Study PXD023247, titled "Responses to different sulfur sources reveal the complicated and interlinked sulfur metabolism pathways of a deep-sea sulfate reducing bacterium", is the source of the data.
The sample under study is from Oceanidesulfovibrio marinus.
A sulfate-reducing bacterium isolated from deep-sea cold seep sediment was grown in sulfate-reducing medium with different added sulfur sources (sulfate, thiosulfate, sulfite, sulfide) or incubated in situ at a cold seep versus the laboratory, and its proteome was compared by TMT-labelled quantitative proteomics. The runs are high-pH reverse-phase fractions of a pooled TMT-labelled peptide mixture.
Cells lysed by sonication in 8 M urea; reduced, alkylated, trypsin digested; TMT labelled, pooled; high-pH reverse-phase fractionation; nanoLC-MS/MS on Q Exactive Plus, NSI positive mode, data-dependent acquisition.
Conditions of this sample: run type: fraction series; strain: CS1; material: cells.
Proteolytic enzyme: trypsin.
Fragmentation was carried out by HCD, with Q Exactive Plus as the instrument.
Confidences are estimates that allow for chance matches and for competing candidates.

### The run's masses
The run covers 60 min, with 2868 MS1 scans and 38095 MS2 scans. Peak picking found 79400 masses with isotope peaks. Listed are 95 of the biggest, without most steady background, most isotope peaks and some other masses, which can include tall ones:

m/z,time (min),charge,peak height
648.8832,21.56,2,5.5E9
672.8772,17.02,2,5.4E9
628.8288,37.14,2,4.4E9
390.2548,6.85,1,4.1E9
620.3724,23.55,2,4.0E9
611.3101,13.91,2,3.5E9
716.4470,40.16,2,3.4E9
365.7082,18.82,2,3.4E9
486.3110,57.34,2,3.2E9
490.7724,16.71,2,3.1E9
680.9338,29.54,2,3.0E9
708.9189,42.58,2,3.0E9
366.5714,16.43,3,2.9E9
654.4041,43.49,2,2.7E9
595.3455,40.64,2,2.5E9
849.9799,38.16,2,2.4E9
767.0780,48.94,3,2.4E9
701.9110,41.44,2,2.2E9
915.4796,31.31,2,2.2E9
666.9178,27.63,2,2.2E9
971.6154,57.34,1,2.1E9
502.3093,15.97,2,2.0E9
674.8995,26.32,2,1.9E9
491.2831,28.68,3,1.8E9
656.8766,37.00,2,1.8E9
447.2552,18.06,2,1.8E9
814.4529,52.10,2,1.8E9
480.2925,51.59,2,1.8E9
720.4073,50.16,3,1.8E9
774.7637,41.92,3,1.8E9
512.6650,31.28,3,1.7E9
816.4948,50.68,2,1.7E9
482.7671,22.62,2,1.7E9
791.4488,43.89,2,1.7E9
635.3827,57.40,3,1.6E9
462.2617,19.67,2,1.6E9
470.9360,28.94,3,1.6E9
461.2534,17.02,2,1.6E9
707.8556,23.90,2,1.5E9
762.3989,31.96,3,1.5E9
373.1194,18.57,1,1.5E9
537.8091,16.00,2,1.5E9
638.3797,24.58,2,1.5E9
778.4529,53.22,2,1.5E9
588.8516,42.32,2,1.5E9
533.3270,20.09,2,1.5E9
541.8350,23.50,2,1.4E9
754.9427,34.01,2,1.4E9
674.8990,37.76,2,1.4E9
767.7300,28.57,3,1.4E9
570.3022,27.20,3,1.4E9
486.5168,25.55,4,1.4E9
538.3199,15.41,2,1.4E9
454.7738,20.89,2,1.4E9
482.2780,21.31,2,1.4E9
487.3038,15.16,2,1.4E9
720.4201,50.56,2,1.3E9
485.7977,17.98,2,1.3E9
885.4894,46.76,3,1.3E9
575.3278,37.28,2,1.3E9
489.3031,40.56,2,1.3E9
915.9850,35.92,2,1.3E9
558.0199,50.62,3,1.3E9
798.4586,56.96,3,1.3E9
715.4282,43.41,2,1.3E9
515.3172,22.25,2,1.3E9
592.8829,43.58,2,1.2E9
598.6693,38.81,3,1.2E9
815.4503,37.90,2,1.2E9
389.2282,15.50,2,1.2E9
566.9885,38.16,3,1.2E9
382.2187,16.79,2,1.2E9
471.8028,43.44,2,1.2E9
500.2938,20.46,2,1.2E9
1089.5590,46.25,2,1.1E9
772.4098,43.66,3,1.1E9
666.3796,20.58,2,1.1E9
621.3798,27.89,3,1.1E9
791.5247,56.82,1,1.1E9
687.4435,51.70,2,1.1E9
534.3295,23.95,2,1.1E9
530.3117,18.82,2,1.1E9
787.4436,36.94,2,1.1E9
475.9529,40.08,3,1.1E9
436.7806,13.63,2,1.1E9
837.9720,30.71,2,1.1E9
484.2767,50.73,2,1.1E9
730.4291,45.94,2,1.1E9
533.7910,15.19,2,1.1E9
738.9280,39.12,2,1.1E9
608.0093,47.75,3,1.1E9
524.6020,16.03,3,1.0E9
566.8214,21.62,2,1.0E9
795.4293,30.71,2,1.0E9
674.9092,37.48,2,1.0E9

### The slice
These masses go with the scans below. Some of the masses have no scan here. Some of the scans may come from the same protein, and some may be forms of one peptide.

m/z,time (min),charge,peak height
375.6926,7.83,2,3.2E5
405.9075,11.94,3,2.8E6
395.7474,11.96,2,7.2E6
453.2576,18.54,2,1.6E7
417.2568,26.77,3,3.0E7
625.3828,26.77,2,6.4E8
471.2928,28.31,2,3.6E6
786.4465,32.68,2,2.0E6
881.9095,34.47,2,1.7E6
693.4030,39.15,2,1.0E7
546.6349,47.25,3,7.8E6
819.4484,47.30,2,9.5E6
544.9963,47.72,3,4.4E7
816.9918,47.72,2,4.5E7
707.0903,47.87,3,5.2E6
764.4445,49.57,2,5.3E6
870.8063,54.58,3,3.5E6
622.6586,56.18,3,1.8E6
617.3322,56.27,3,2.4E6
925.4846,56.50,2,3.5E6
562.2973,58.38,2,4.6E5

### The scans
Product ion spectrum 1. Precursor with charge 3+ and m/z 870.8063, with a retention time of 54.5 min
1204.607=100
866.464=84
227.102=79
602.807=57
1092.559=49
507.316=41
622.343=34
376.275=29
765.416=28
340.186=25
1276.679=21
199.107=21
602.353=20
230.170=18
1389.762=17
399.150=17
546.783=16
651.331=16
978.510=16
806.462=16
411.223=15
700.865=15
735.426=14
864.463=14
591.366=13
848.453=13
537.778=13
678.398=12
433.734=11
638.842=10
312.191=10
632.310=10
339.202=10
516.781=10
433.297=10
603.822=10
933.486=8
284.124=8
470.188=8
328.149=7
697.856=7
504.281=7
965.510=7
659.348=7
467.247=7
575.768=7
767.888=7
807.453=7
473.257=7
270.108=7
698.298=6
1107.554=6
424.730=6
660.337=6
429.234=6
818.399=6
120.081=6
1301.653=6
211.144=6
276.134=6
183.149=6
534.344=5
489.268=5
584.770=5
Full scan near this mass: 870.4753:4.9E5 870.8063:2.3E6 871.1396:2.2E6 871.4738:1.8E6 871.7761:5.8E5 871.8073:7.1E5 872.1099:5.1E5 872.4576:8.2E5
Top hit: (+229.16)-IEQFADVDATVLLTGESGTGK(+229.16) selected as M+1 [0.90]
Fragment annotation: 376.275 y1, 230.170 tag ion, 864.463 y7, 591.366 y4, 678.398 y5, 433.297 y2, 933.486 b6, 965.510 y8, 120.081 immonium F, 1301.653 b10-H2O, 534.344 y3

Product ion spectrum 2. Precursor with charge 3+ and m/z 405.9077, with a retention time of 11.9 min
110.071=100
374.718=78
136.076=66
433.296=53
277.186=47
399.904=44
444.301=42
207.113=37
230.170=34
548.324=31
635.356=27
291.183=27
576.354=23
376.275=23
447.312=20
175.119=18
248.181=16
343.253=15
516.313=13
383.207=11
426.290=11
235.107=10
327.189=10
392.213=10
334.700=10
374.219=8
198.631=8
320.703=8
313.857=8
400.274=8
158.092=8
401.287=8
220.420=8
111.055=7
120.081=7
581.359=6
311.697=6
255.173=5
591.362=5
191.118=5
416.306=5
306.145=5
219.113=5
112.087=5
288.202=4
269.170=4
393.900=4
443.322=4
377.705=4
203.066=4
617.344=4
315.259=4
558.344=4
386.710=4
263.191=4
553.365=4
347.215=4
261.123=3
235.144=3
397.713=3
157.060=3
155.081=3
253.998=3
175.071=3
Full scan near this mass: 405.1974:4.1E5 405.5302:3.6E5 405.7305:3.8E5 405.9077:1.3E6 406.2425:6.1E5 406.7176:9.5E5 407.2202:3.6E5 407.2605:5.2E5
Top hit: (+229.16)-LTHSDGK(+229.16) [0.99]
Fragment annotation: 110.071 immonium H, 433.296 y2, 399.904 precursor-H2O+++, 444.301 b2, 230.170 tag ion, 548.324 y3, 635.356 y4, 291.183 b3++, 376.275 y1, 343.253 b1, 383.207 b5-H2O++, 426.290 b2-H2O, 392.213 b5++, 334.700 b4++, 581.359 b3, 416.306 a2, 377.705 y5-H2O++, 203.066 internal SD, 617.344 y4-H2O, 315.259 a1, 386.710 y5++, 553.365 a3, 175.071 internal SD-CO

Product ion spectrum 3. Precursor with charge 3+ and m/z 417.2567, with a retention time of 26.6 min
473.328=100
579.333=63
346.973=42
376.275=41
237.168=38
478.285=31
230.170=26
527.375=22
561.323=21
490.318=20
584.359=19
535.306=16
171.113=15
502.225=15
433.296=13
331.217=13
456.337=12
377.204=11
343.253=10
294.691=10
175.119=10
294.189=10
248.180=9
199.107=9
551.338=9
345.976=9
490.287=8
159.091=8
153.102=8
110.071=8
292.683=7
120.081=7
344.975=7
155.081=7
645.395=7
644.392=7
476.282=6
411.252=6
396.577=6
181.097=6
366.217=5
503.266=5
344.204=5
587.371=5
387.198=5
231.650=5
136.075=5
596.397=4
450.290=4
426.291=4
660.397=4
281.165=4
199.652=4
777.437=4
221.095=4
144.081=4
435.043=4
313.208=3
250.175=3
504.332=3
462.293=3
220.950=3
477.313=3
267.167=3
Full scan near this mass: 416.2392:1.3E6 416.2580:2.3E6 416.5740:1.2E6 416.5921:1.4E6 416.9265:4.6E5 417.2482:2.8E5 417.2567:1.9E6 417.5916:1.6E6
Top hit: (+229.16)-TFTPTPK(+229.16) [0.98]
Fragment annotation: 473.328 y2, 579.333 b3, 376.275 y1, 237.168 y2++, 478.285 b2, 230.170 tag ion, 561.323 b3-H2O, 171.113 internal TP-CO, 331.217 b1, 199.107 internal TP, 551.338 a3, 120.081 immonium F, 411.252 precursor-H2O+++, 181.097 internal TP-H2O, 450.290 a2, 777.437 b5
Likely co-fragmented peptide: (+229.16)-M(+15.99)IIGPGGK(+229.16), 3+, precursor 416.26. Ions: 433.296 y2, 490.287 b2, 490.318 y3, 587.371 y4, 644.392 y5, 660.397 b4

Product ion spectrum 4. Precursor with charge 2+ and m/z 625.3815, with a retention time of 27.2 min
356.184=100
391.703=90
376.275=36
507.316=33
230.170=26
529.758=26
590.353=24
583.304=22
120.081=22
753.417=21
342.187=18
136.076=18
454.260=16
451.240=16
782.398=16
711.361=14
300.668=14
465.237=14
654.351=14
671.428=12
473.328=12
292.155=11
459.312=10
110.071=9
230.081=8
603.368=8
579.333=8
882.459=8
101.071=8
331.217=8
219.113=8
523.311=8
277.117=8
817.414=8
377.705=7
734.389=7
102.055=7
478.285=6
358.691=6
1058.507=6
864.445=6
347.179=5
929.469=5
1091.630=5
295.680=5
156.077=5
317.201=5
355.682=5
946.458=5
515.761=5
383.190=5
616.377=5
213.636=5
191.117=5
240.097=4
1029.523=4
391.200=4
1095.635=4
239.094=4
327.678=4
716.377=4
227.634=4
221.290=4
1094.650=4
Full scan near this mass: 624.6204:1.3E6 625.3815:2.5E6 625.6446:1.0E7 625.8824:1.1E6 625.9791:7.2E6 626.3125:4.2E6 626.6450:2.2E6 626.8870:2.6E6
The same neutral mass as scan 3, in a different charge state. Recurring here: that scan's b1, b2, b3, y1 and y2.
Top hit: (+229.16)-TFTPTPK(+229.16) [0.90]
Fragment annotation: 376.275 y1, 230.170 tag ion, 120.081 immonium F, 671.428 y4, 473.328 y2, 579.333 b3, 331.217 b1, 478.285 b2, 616.377 precursor-H2O++
Likely co-fragmented peptide: (+229.16)-SHEQAFEYMM(+15.99)K(+229.16), 3+, precursor 625.64. Ions: 454.260 b2, 523.311 y2, 583.304 b3, 654.351 y3, 711.361 b4, 782.398 b5, 817.414 y4, 929.469 b6, 946.458 y5, 1058.507 b7

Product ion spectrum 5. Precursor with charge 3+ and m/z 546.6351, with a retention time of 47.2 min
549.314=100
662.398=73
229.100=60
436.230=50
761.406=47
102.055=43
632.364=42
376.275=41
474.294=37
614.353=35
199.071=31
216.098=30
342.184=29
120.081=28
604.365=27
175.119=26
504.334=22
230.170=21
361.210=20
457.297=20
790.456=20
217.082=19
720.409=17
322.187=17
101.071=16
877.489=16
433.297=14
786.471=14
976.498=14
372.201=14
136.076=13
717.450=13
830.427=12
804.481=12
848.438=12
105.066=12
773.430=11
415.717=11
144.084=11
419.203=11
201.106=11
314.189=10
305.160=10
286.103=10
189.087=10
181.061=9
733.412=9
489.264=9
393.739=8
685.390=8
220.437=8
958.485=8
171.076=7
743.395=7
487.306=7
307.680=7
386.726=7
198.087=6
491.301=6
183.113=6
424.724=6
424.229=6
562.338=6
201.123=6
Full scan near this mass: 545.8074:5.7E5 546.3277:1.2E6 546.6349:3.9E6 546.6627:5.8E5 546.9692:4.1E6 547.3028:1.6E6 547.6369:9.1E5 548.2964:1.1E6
Top hit: (+229.16)-MLASESQLLNFR [0.99]
Fragment annotation: 549.314 y4, 662.398 y5, 436.230 y3, 761.406 b5, 102.055 immonium E, 632.364 b4, 474.294 b2, 614.353 b4-H2O, 199.071 internal SE-H2O, 216.098 internal SQ, 120.081 immonium F, 604.365 a4, 175.119 y1, 230.170 tag ion, 361.210 b1, 790.456 y6, 217.082 internal SE, 322.187 y2, 101.071 immonium Q, 877.489 y7, 976.498 b7, 830.427 b6-H2O, 848.438 b6, 773.430 y6-NH3, 419.203 y3-NH3, 305.160 y2-NH3, 189.087 internal SE-CO, 733.412 a5, 958.485 b7-H2O, 743.395 b5-H2O, 198.087 internal SQ-H2O

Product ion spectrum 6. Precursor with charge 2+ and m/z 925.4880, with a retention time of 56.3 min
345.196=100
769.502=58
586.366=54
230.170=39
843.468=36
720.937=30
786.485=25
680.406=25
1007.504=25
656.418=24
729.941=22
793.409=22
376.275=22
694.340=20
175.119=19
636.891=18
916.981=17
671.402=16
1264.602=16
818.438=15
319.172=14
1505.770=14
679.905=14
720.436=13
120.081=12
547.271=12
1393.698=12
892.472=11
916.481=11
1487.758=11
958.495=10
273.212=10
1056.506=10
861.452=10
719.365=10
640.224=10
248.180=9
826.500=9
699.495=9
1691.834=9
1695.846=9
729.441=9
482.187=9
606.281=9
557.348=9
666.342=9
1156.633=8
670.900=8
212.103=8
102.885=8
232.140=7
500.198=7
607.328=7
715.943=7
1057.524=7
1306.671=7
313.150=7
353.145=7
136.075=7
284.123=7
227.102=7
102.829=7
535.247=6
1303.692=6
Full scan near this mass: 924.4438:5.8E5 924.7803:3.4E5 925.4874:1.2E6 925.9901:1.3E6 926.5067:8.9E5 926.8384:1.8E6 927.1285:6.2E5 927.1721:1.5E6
Top hit: (+229.16)-DW(+15.99)FVVDAADQILGR [0.90]
Fragment annotation: 345.196 b1, 586.366 y5, 230.170 tag ion, 843.468 y8, 1007.504 b6, 793.409 b4, 694.340 b3, 175.119 y1, 916.981 precursor-H2O++ 13C, 1264.602 b9, 120.081 immonium F, 547.271 b2, 892.472 b5, 916.481 precursor-H2O++, 958.495 y9, 666.342 a3, 1156.633 y11, 232.140 y2, 1303.692 y12

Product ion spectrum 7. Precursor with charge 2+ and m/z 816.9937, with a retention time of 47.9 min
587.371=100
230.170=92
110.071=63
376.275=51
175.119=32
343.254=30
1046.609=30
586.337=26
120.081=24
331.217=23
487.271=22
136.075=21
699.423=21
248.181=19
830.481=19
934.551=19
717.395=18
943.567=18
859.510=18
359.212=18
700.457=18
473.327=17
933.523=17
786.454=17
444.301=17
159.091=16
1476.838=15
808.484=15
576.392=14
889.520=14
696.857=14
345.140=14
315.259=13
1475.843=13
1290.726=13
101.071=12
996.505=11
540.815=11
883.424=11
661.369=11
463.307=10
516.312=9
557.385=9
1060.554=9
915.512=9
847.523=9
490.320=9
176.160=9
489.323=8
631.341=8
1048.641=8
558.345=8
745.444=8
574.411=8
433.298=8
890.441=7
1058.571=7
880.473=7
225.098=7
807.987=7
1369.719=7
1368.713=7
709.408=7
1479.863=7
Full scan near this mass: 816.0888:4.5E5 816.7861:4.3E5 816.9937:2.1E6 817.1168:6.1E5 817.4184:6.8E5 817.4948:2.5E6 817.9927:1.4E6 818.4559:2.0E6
Top hit: (+229.16)-EQVLSFLPGGK(+229.16) [0.99]
Fragment annotation: 587.371 y4, 230.170 tag ion, 376.275 y1, 1046.609 b7, 586.337 b3, 120.081 immonium F, 331.217 a1, 487.271 b2, 699.423 b4, 934.551 y7, 359.212 b1, 700.457 y5, 933.523 b6, 786.454 b5, 808.484 precursor-NH3++, 101.071 immonium Q, 915.512 b6-H2O, 847.523 y6, 490.320 y3, 558.345 a3, 433.298 y2, 807.987 precursor-H2O++

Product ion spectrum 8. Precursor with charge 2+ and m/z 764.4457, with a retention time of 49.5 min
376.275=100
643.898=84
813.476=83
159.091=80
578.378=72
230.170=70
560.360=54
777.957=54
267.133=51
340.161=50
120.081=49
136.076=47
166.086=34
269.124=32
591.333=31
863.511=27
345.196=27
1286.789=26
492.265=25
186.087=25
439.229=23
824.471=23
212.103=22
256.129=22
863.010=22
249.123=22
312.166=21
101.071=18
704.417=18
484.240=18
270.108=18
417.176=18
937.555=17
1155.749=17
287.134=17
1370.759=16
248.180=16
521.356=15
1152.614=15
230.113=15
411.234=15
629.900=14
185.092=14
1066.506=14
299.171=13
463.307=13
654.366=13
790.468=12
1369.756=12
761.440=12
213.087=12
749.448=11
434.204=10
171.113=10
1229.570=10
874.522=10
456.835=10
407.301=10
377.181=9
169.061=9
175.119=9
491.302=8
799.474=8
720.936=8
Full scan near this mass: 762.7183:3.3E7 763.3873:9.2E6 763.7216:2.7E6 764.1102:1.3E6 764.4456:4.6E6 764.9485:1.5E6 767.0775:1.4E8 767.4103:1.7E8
Top hit: (+229.16)-DFVLGLYDK(+229.16) [0.99]
Fragment annotation: 376.275 y1, 230.170 tag ion, 120.081 immonium F, 136.076 immonium Y, 591.333 b3, 345.196 b1, 492.265 b2, 824.471 y5, 704.417 b4, 937.555 y6, 1152.614 b8, 654.366 y3, 761.440 b5, 874.522 b6, 491.302 y2

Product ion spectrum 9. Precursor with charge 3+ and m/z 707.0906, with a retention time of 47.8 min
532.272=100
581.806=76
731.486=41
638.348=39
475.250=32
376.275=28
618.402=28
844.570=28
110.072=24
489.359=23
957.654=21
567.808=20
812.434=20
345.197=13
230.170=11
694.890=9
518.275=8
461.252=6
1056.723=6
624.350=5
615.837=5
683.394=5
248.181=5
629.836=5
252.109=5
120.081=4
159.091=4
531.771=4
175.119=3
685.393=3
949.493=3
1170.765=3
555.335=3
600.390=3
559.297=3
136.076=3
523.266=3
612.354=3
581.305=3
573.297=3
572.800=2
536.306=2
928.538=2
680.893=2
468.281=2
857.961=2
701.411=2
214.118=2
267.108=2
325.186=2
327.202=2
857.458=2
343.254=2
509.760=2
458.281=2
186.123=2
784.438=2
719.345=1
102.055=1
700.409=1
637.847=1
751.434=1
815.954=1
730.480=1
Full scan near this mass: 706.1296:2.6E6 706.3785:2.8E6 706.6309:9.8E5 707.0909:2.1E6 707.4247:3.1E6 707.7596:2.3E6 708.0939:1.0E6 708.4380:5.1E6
Top hit: (+229.16)-DPIGAEHNVLIIELK(+229.16) [0.99]
Fragment annotation: 532.272 b8++, 581.806 b9++, 731.486 y4, 638.348 b10++, 475.250 b7++, 376.275 y1, 618.402 y3, 844.570 y5, 110.072 immonium H, 489.359 y2, 957.654 y6, 812.434 b6, 345.197 b1, 230.170 tag ion, 694.890 b11++, 1056.723 y7, 683.394 b5, 629.836 b10-NH3++, 252.109 internal HN, 949.493 b7, 1170.765 y8, 555.335 b3, 600.390 y3-H2O, 523.266 b8-H2O++, 612.354 b4, 573.297 b9-NH3++, 572.800 b9-H2O++, 701.411 precursor-NH3+++, 214.118 internal NV, 267.108 internal EH, 327.202 internal NVL, 186.123 internal NV-CO, 784.438 a6, 102.055 immonium E, 751.434 b12++, 815.954 b13++

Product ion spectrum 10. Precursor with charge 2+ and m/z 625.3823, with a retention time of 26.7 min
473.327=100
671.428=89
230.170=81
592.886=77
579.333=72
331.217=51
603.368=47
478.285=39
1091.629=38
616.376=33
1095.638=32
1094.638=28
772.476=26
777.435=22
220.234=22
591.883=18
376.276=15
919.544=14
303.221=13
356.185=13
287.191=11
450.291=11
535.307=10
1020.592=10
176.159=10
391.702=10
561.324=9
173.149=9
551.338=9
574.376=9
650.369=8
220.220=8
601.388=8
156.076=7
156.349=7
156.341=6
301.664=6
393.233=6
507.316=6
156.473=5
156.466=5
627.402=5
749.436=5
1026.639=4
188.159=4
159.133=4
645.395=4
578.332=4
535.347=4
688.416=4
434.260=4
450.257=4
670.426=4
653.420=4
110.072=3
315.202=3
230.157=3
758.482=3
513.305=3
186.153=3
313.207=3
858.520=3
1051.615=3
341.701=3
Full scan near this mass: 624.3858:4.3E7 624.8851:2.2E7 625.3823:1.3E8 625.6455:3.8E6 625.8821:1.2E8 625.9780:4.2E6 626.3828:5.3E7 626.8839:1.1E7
Same precursor as scan 4. Shared peaks include scan 4's b1, b2, b3, y1, y2 and y4.
Top hit: (+229.16)-TFTPTPK(+229.16) [0.99]
Fragment annotation: 473.327 y2, 671.428 y4, 230.170 tag ion, 579.333 b3, 331.217 b1, 478.285 b2, 616.376 precursor-H2O++, 772.476 y5, 777.435 b5, 376.276 y1, 919.544 y6, 303.221 a1, 450.291 a2, 561.324 b3-H2O, 551.338 a3, 574.376 y3, 749.436 a5, 653.420 y4-H2O

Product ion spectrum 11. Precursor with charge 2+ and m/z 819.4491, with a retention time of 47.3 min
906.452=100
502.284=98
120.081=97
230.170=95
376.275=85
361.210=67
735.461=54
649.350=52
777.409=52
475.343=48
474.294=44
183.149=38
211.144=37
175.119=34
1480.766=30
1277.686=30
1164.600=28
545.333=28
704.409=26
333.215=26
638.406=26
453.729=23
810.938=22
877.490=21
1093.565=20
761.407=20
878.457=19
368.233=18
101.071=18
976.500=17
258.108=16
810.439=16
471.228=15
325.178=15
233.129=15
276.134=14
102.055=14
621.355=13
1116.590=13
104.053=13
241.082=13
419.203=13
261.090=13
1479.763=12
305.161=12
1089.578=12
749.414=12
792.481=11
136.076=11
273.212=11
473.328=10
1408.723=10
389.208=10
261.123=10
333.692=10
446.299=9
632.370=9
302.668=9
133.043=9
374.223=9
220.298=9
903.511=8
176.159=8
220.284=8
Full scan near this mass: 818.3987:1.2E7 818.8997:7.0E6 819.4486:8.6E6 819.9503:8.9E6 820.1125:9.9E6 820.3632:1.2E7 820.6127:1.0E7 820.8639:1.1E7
Same neutral mass as scan 5, in a different charge state and at about the same time. Shared peaks include scan 5's b1, b2, b4, b5, b7, y1 and y7.
Top hit: (+229.16)-MLASESQLLNFR [0.99]
Fragment annotation: 120.081 immonium F, 230.170 tag ion, 361.210 b1, 474.294 b2, 175.119 y1, 1277.686 y11, 1164.600 y10, 545.333 b3, 333.215 a1, 810.938 precursor-NH3++, 877.490 y7, 1093.565 y9, 761.407 b5, 101.071 immonium Q, 976.500 b7, 810.439 precursor-H2O++, 102.055 immonium E, 104.053 immonium M, 419.203 y3-NH3, 305.161 y2-NH3, 1089.578 b8, 446.299 a2, 632.370 b4

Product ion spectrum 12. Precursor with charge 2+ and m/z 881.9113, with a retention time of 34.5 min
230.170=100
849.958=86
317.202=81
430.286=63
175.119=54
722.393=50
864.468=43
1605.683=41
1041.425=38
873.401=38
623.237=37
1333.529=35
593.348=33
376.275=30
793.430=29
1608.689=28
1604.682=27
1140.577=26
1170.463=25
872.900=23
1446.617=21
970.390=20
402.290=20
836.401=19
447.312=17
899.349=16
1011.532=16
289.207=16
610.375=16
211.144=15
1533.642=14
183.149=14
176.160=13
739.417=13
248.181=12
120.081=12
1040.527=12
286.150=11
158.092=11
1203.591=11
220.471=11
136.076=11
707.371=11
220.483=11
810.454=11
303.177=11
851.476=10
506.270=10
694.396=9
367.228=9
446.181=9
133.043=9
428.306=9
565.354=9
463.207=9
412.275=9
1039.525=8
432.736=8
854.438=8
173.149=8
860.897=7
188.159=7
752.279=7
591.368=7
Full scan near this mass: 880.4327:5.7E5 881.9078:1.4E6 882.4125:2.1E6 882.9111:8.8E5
Top hit: (+229.16)-SLYEAAFEC(+57.02)C(+57.02)GAR [0.99]
Fragment annotation: 230.170 tag ion, 317.202 b1, 430.286 b2, 175.119 y1, 722.393 b4, 864.468 b6, 1041.425 y9, 873.401 precursor-NH3++, 623.237 y5, 1333.529 y11, 593.348 b3, 793.430 b5, 1140.577 b8, 1170.463 y10, 872.900 precursor-H2O++, 1446.617 y12, 970.390 y8, 402.290 a2, 899.349 y7, 1011.532 b7, 289.207 a1, 120.081 immonium F, 286.150 y3-NH3, 158.092 y1-NH3, 136.076 immonium Y, 303.177 y3, 694.396 a4, 446.181 y4-NH3, 133.043 immonium C(cam), 565.354 a3, 463.207 y4, 412.275 b2-H2O, 752.279 y6

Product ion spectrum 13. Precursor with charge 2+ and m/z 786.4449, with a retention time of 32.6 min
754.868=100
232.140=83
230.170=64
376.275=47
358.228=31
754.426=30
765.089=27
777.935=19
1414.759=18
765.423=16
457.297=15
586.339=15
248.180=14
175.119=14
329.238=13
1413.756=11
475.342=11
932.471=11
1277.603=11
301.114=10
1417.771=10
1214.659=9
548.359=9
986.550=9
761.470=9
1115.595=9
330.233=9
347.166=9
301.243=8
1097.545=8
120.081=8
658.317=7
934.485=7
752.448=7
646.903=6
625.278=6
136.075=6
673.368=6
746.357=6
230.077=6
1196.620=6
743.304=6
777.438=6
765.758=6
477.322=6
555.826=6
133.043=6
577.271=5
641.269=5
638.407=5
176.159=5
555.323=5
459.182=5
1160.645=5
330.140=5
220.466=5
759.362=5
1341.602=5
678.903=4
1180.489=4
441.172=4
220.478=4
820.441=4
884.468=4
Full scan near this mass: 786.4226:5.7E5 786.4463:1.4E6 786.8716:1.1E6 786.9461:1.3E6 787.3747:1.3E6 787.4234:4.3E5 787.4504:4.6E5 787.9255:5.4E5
Top hit: (+229.16)-QVESFNYVK(+229.16) [0.99]
Fragment annotation: 230.170 tag ion, 376.275 y1, 358.228 b1, 777.935 precursor-NH3++, 457.297 b2, 586.339 b3, 475.342 y2, 1214.659 y8, 986.550 y6, 1115.595 y7, 330.233 a1, 1097.545 b7, 120.081 immonium F, 934.485 b6, 752.448 y4, 136.075 immonium Y, 673.368 b4, 1196.620 b8, 777.438 precursor-H2O++, 638.407 y3, 820.441 b5

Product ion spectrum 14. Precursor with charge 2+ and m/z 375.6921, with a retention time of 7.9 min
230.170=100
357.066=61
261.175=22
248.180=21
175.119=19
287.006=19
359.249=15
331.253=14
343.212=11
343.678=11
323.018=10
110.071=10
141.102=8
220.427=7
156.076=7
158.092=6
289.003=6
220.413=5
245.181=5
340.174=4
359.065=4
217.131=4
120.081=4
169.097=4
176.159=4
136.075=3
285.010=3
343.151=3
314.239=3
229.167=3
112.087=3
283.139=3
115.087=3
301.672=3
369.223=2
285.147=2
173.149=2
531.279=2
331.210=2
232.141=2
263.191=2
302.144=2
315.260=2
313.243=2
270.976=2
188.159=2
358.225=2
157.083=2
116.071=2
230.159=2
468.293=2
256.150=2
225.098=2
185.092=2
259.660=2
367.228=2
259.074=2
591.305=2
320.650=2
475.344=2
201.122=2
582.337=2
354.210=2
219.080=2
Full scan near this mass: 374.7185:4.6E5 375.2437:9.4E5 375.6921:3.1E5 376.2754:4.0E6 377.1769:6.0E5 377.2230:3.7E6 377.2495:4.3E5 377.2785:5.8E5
Top hit: no reliable match

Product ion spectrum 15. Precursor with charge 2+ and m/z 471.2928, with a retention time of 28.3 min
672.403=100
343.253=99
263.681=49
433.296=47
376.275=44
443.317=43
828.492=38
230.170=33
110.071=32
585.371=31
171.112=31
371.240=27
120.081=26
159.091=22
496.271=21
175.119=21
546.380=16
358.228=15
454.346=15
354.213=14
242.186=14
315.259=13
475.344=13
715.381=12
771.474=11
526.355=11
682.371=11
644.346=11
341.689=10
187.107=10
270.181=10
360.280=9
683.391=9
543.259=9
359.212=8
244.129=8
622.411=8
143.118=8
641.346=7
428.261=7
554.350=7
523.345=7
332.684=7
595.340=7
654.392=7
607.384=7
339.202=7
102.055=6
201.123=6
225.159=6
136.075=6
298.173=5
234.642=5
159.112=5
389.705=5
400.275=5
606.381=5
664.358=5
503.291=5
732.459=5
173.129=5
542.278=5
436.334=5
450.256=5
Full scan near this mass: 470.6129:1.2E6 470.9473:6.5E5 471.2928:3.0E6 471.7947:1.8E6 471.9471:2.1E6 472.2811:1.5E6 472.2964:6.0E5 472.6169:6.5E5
Top hit: LGVSLTPVR [0.99]
Fragment annotation: 672.403 y6, 828.492 y8, 585.371 y5, 171.112 b2, 371.240 y3, 175.119 y1, 354.213 y3-NH3, 242.186 a3, 771.474 y7, 270.181 b3, 244.129 internal GVS, 143.118 a2, 654.392 y6-H2O, 339.202 b4-H2O, 298.173 internal TPV

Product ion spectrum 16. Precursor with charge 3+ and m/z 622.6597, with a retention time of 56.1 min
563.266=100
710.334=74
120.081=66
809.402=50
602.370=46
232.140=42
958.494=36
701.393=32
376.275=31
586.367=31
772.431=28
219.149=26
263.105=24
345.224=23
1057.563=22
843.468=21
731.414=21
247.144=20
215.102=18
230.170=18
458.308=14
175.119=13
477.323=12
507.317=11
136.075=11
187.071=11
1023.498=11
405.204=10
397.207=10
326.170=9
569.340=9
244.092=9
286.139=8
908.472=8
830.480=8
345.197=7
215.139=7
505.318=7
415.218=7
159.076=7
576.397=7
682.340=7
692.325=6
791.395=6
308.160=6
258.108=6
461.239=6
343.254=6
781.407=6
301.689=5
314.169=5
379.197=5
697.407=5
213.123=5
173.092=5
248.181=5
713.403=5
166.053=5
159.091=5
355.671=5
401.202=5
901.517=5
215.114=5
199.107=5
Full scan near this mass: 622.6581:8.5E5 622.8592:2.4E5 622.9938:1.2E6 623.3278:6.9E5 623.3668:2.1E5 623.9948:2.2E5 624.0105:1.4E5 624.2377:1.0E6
Against scan 6, the neutral mass is about 16.00 Da heavier. Shared peaks include scan 6's b1, y1, y2, y5, y8 and y9. Shifted by that mass: that scan's b2 to 563.266, b3 to 710.334, b4 to 809.402, b5 to 908.472, b6 to 1023.498.
Top hit: (+229.16)-DW(+31.99)FVVDAADQILGR [0.90]
Fragment annotation: 563.266 b2, 710.334 b3, 120.081 immonium F, 809.402 b4, 232.140 y2, 958.494 y9, 701.393 y6, 586.367 y5, 772.431 y7, 219.149 internal FV-CO, 345.224 y3, 1057.563 y10, 843.468 y8, 247.144 internal FV, 215.102 internal VD, 230.170 tag ion, 458.308 y4, 175.119 y1, 187.071 internal DA, 1023.498 b6, 569.340 y5-NH3, 244.092 internal DQ, 286.139 internal VDA, 908.472 b5, 345.197 b1, 159.076 internal DA-CO, 682.340 a3, 692.325 b3-H2O, 791.395 b4-H2O, 258.108 internal DAA, 461.239 internal FVVD, 781.407 a4, 314.169 internal VVD, 159.091 immonium W, 215.114 y2-NH3

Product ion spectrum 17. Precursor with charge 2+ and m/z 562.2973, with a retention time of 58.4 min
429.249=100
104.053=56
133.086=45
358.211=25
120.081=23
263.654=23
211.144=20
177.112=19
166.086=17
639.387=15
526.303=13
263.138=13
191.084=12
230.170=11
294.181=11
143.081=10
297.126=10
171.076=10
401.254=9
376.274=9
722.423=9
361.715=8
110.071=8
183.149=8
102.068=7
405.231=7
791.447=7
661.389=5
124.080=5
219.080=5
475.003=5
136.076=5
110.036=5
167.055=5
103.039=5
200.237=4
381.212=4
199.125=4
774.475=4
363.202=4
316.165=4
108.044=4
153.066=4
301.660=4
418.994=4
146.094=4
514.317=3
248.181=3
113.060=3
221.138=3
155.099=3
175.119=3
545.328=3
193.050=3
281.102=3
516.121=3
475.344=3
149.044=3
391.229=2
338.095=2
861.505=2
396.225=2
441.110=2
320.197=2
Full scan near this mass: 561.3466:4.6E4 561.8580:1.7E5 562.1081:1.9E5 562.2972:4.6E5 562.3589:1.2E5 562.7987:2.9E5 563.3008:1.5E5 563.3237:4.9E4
Top hit: no peptide assigned

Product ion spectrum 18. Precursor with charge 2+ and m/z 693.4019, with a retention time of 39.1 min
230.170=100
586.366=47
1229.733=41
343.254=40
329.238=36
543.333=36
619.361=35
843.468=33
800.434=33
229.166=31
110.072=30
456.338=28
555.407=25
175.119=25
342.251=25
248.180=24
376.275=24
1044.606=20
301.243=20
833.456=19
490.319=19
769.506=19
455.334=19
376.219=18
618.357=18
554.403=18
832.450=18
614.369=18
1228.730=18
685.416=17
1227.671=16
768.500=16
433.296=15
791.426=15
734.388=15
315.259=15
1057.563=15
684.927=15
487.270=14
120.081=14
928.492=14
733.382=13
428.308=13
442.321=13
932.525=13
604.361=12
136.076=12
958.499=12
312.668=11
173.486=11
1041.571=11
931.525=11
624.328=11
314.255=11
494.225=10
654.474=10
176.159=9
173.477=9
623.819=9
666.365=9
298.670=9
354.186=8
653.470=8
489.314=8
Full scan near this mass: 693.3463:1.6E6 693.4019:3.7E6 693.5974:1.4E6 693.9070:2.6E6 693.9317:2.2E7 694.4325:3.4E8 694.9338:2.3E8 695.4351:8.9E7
Compared with scan 6, this peptide measures about 464.17 Da lighter. The peaks in common include scan 6's y1, y5, y8 and y9. Shifted by that mass: scan 6's b4 to 329.238 (b1 here), b5 to 428.308 (b2 here), b6 to 543.333 (b3 here), b9 to 800.434 (b6 here).
Top hit: (+229.16)-VVDAADQILGR [0.99]
Fragment annotation: 230.170 tag ion, 586.366 y5, 329.238 b1, 543.333 b3, 843.468 y8, 800.434 b6, 175.119 y1, 301.243 a1, 614.369 b4, 1057.563 y10, 928.492 b7, 428.308 b2, 958.499 y9, 1041.571 b8

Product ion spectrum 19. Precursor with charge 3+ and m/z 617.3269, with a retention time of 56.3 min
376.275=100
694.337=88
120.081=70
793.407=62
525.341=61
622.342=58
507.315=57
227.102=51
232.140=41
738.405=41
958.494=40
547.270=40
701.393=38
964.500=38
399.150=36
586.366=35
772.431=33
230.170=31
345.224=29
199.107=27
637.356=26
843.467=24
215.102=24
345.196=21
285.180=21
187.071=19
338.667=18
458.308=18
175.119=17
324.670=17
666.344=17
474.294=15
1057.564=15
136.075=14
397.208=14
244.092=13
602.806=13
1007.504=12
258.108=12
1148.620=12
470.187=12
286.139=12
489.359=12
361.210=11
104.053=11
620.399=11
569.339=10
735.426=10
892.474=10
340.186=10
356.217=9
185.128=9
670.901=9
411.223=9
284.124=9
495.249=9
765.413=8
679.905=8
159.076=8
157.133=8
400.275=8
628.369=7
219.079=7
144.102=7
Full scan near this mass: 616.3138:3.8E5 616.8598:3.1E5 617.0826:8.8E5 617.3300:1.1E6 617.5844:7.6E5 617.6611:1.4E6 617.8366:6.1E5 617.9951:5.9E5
Same neutral mass as scan 6, in a different charge state and at about the same time. Recurring here: that scan's b4, b5, b6, y1, y2, y5, y8 and y9.
Top hit: (+229.16)-DW(+15.99)FVVDAADQILGR [0.90]
Fragment annotation: 694.337 b3, 120.081 immonium F, 793.407 b4, 232.140 y2, 958.494 y9, 547.270 b2, 701.393 y6, 586.366 y5, 772.431 y7, 230.170 tag ion, 345.224 y3, 843.467 y8, 215.102 internal VD, 345.196 b1, 187.071 internal DA, 458.308 y4, 175.119 y1, 666.344 a3, 1057.564 y10, 244.092 internal DQ, 1007.504 b6, 258.108 internal DAA, 286.139 internal VDA, 569.339 y5-NH3, 892.474 b5, 765.413 a4, 159.076 internal DA-CO

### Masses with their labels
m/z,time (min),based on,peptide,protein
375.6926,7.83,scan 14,unknown,-
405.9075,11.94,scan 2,(+229.16)-LTHSDGK(+229.16),"Histidine kinase-, DNA gyrase B-, and HSP90-like ATPase (A0ABX6NH80)"
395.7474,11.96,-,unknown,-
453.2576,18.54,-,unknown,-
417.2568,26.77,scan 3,(+229.16)-TFTPTPK(+229.16),rplM
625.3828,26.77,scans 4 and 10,(+229.16)-TFTPTPK(+229.16),rplM
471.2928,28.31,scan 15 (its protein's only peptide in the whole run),LGVSLTPVR,GntR family transcriptional regulator (A0A6P1ZLN7) (rests on one peptide)
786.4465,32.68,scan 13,(+229.16)-QVESFNYVK(+229.16),"Histidine kinase-, DNA gyrase B-, and HSP90-like ATPase (A0ABX6NH80)"
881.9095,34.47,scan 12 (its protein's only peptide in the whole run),(+229.16)-SLYEAAFEC(+57.02)C(+57.02)GAR,PAS domain-containing protein (A0A6P1ZLK2) (rests on one peptide)
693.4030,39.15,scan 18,(+229.16)-VVDAADQILGR,rplM
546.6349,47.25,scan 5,(+229.16)-MLASESQLLNFR,"Histidine kinase-, DNA gyrase B-, and HSP90-like ATPase (A0ABX6NH80)"
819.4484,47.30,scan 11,(+229.16)-MLASESQLLNFR,"Histidine kinase-, DNA gyrase B-, and HSP90-like ATPase (A0ABX6NH80)"
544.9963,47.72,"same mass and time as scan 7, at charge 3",(+229.16)-EQVLSFLPGGK(+229.16),"Histidine kinase-, DNA gyrase B-, and HSP90-like ATPase (A0ABX6NH80)"
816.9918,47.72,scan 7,(+229.16)-EQVLSFLPGGK(+229.16),"Histidine kinase-, DNA gyrase B-, and HSP90-like ATPase (A0ABX6NH80)"
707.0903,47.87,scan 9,(+229.16)-DPIGAEHNVLIIELK(+229.16),"Histidine kinase-, DNA gyrase B-, and HSP90-like ATPase (A0ABX6NH80)"
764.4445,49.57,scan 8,(+229.16)-DFVLGLYDK(+229.16),"Histidine kinase-, DNA gyrase B-, and HSP90-like ATPase (A0ABX6NH80)"
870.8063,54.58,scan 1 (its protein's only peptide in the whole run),(+229.16)-IEQFADVDATVLLTGESGTGK(+229.16) selected as M+1,PAS domain-containing protein (A0A6P1ZLK2) (rests on one peptide)
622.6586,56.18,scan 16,(+229.16)-DW(+31.99)FVVDAADQILGR,rplM
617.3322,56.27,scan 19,(+229.16)-DW(+15.99)FVVDAADQILGR,rplM
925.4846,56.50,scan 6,(+229.16)-DW(+15.99)FVVDAADQILGR,rplM
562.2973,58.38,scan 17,unknown,-

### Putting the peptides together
- Scans 1 and 12: 2 peptides of PAS domain-containing protein (DQK91_01835, A0A6P1ZLK2). These scans cover residues 9-21 and 271-291 of its 568 residues.
- Scans 2, 5, 7, 8, 9, 11 and 13: 6 peptides of Histidine kinase-, DNA gyrase B-, and HSP90-like ATPase (E8L03_11390, A0ABX6NH80). These scans cover residues 1-12, 259-269, 388-396, 440-448, 529-543 and 571-577 of its 656 residues.
- Scans 3, 4, 6, 10, 16, 18 and 19: 3 peptides of Large ribosomal subunit protein uL13 (rplM, A0A6P1ZMX9). These scans cover residues 3-9 and 14-27 of its 142 residues.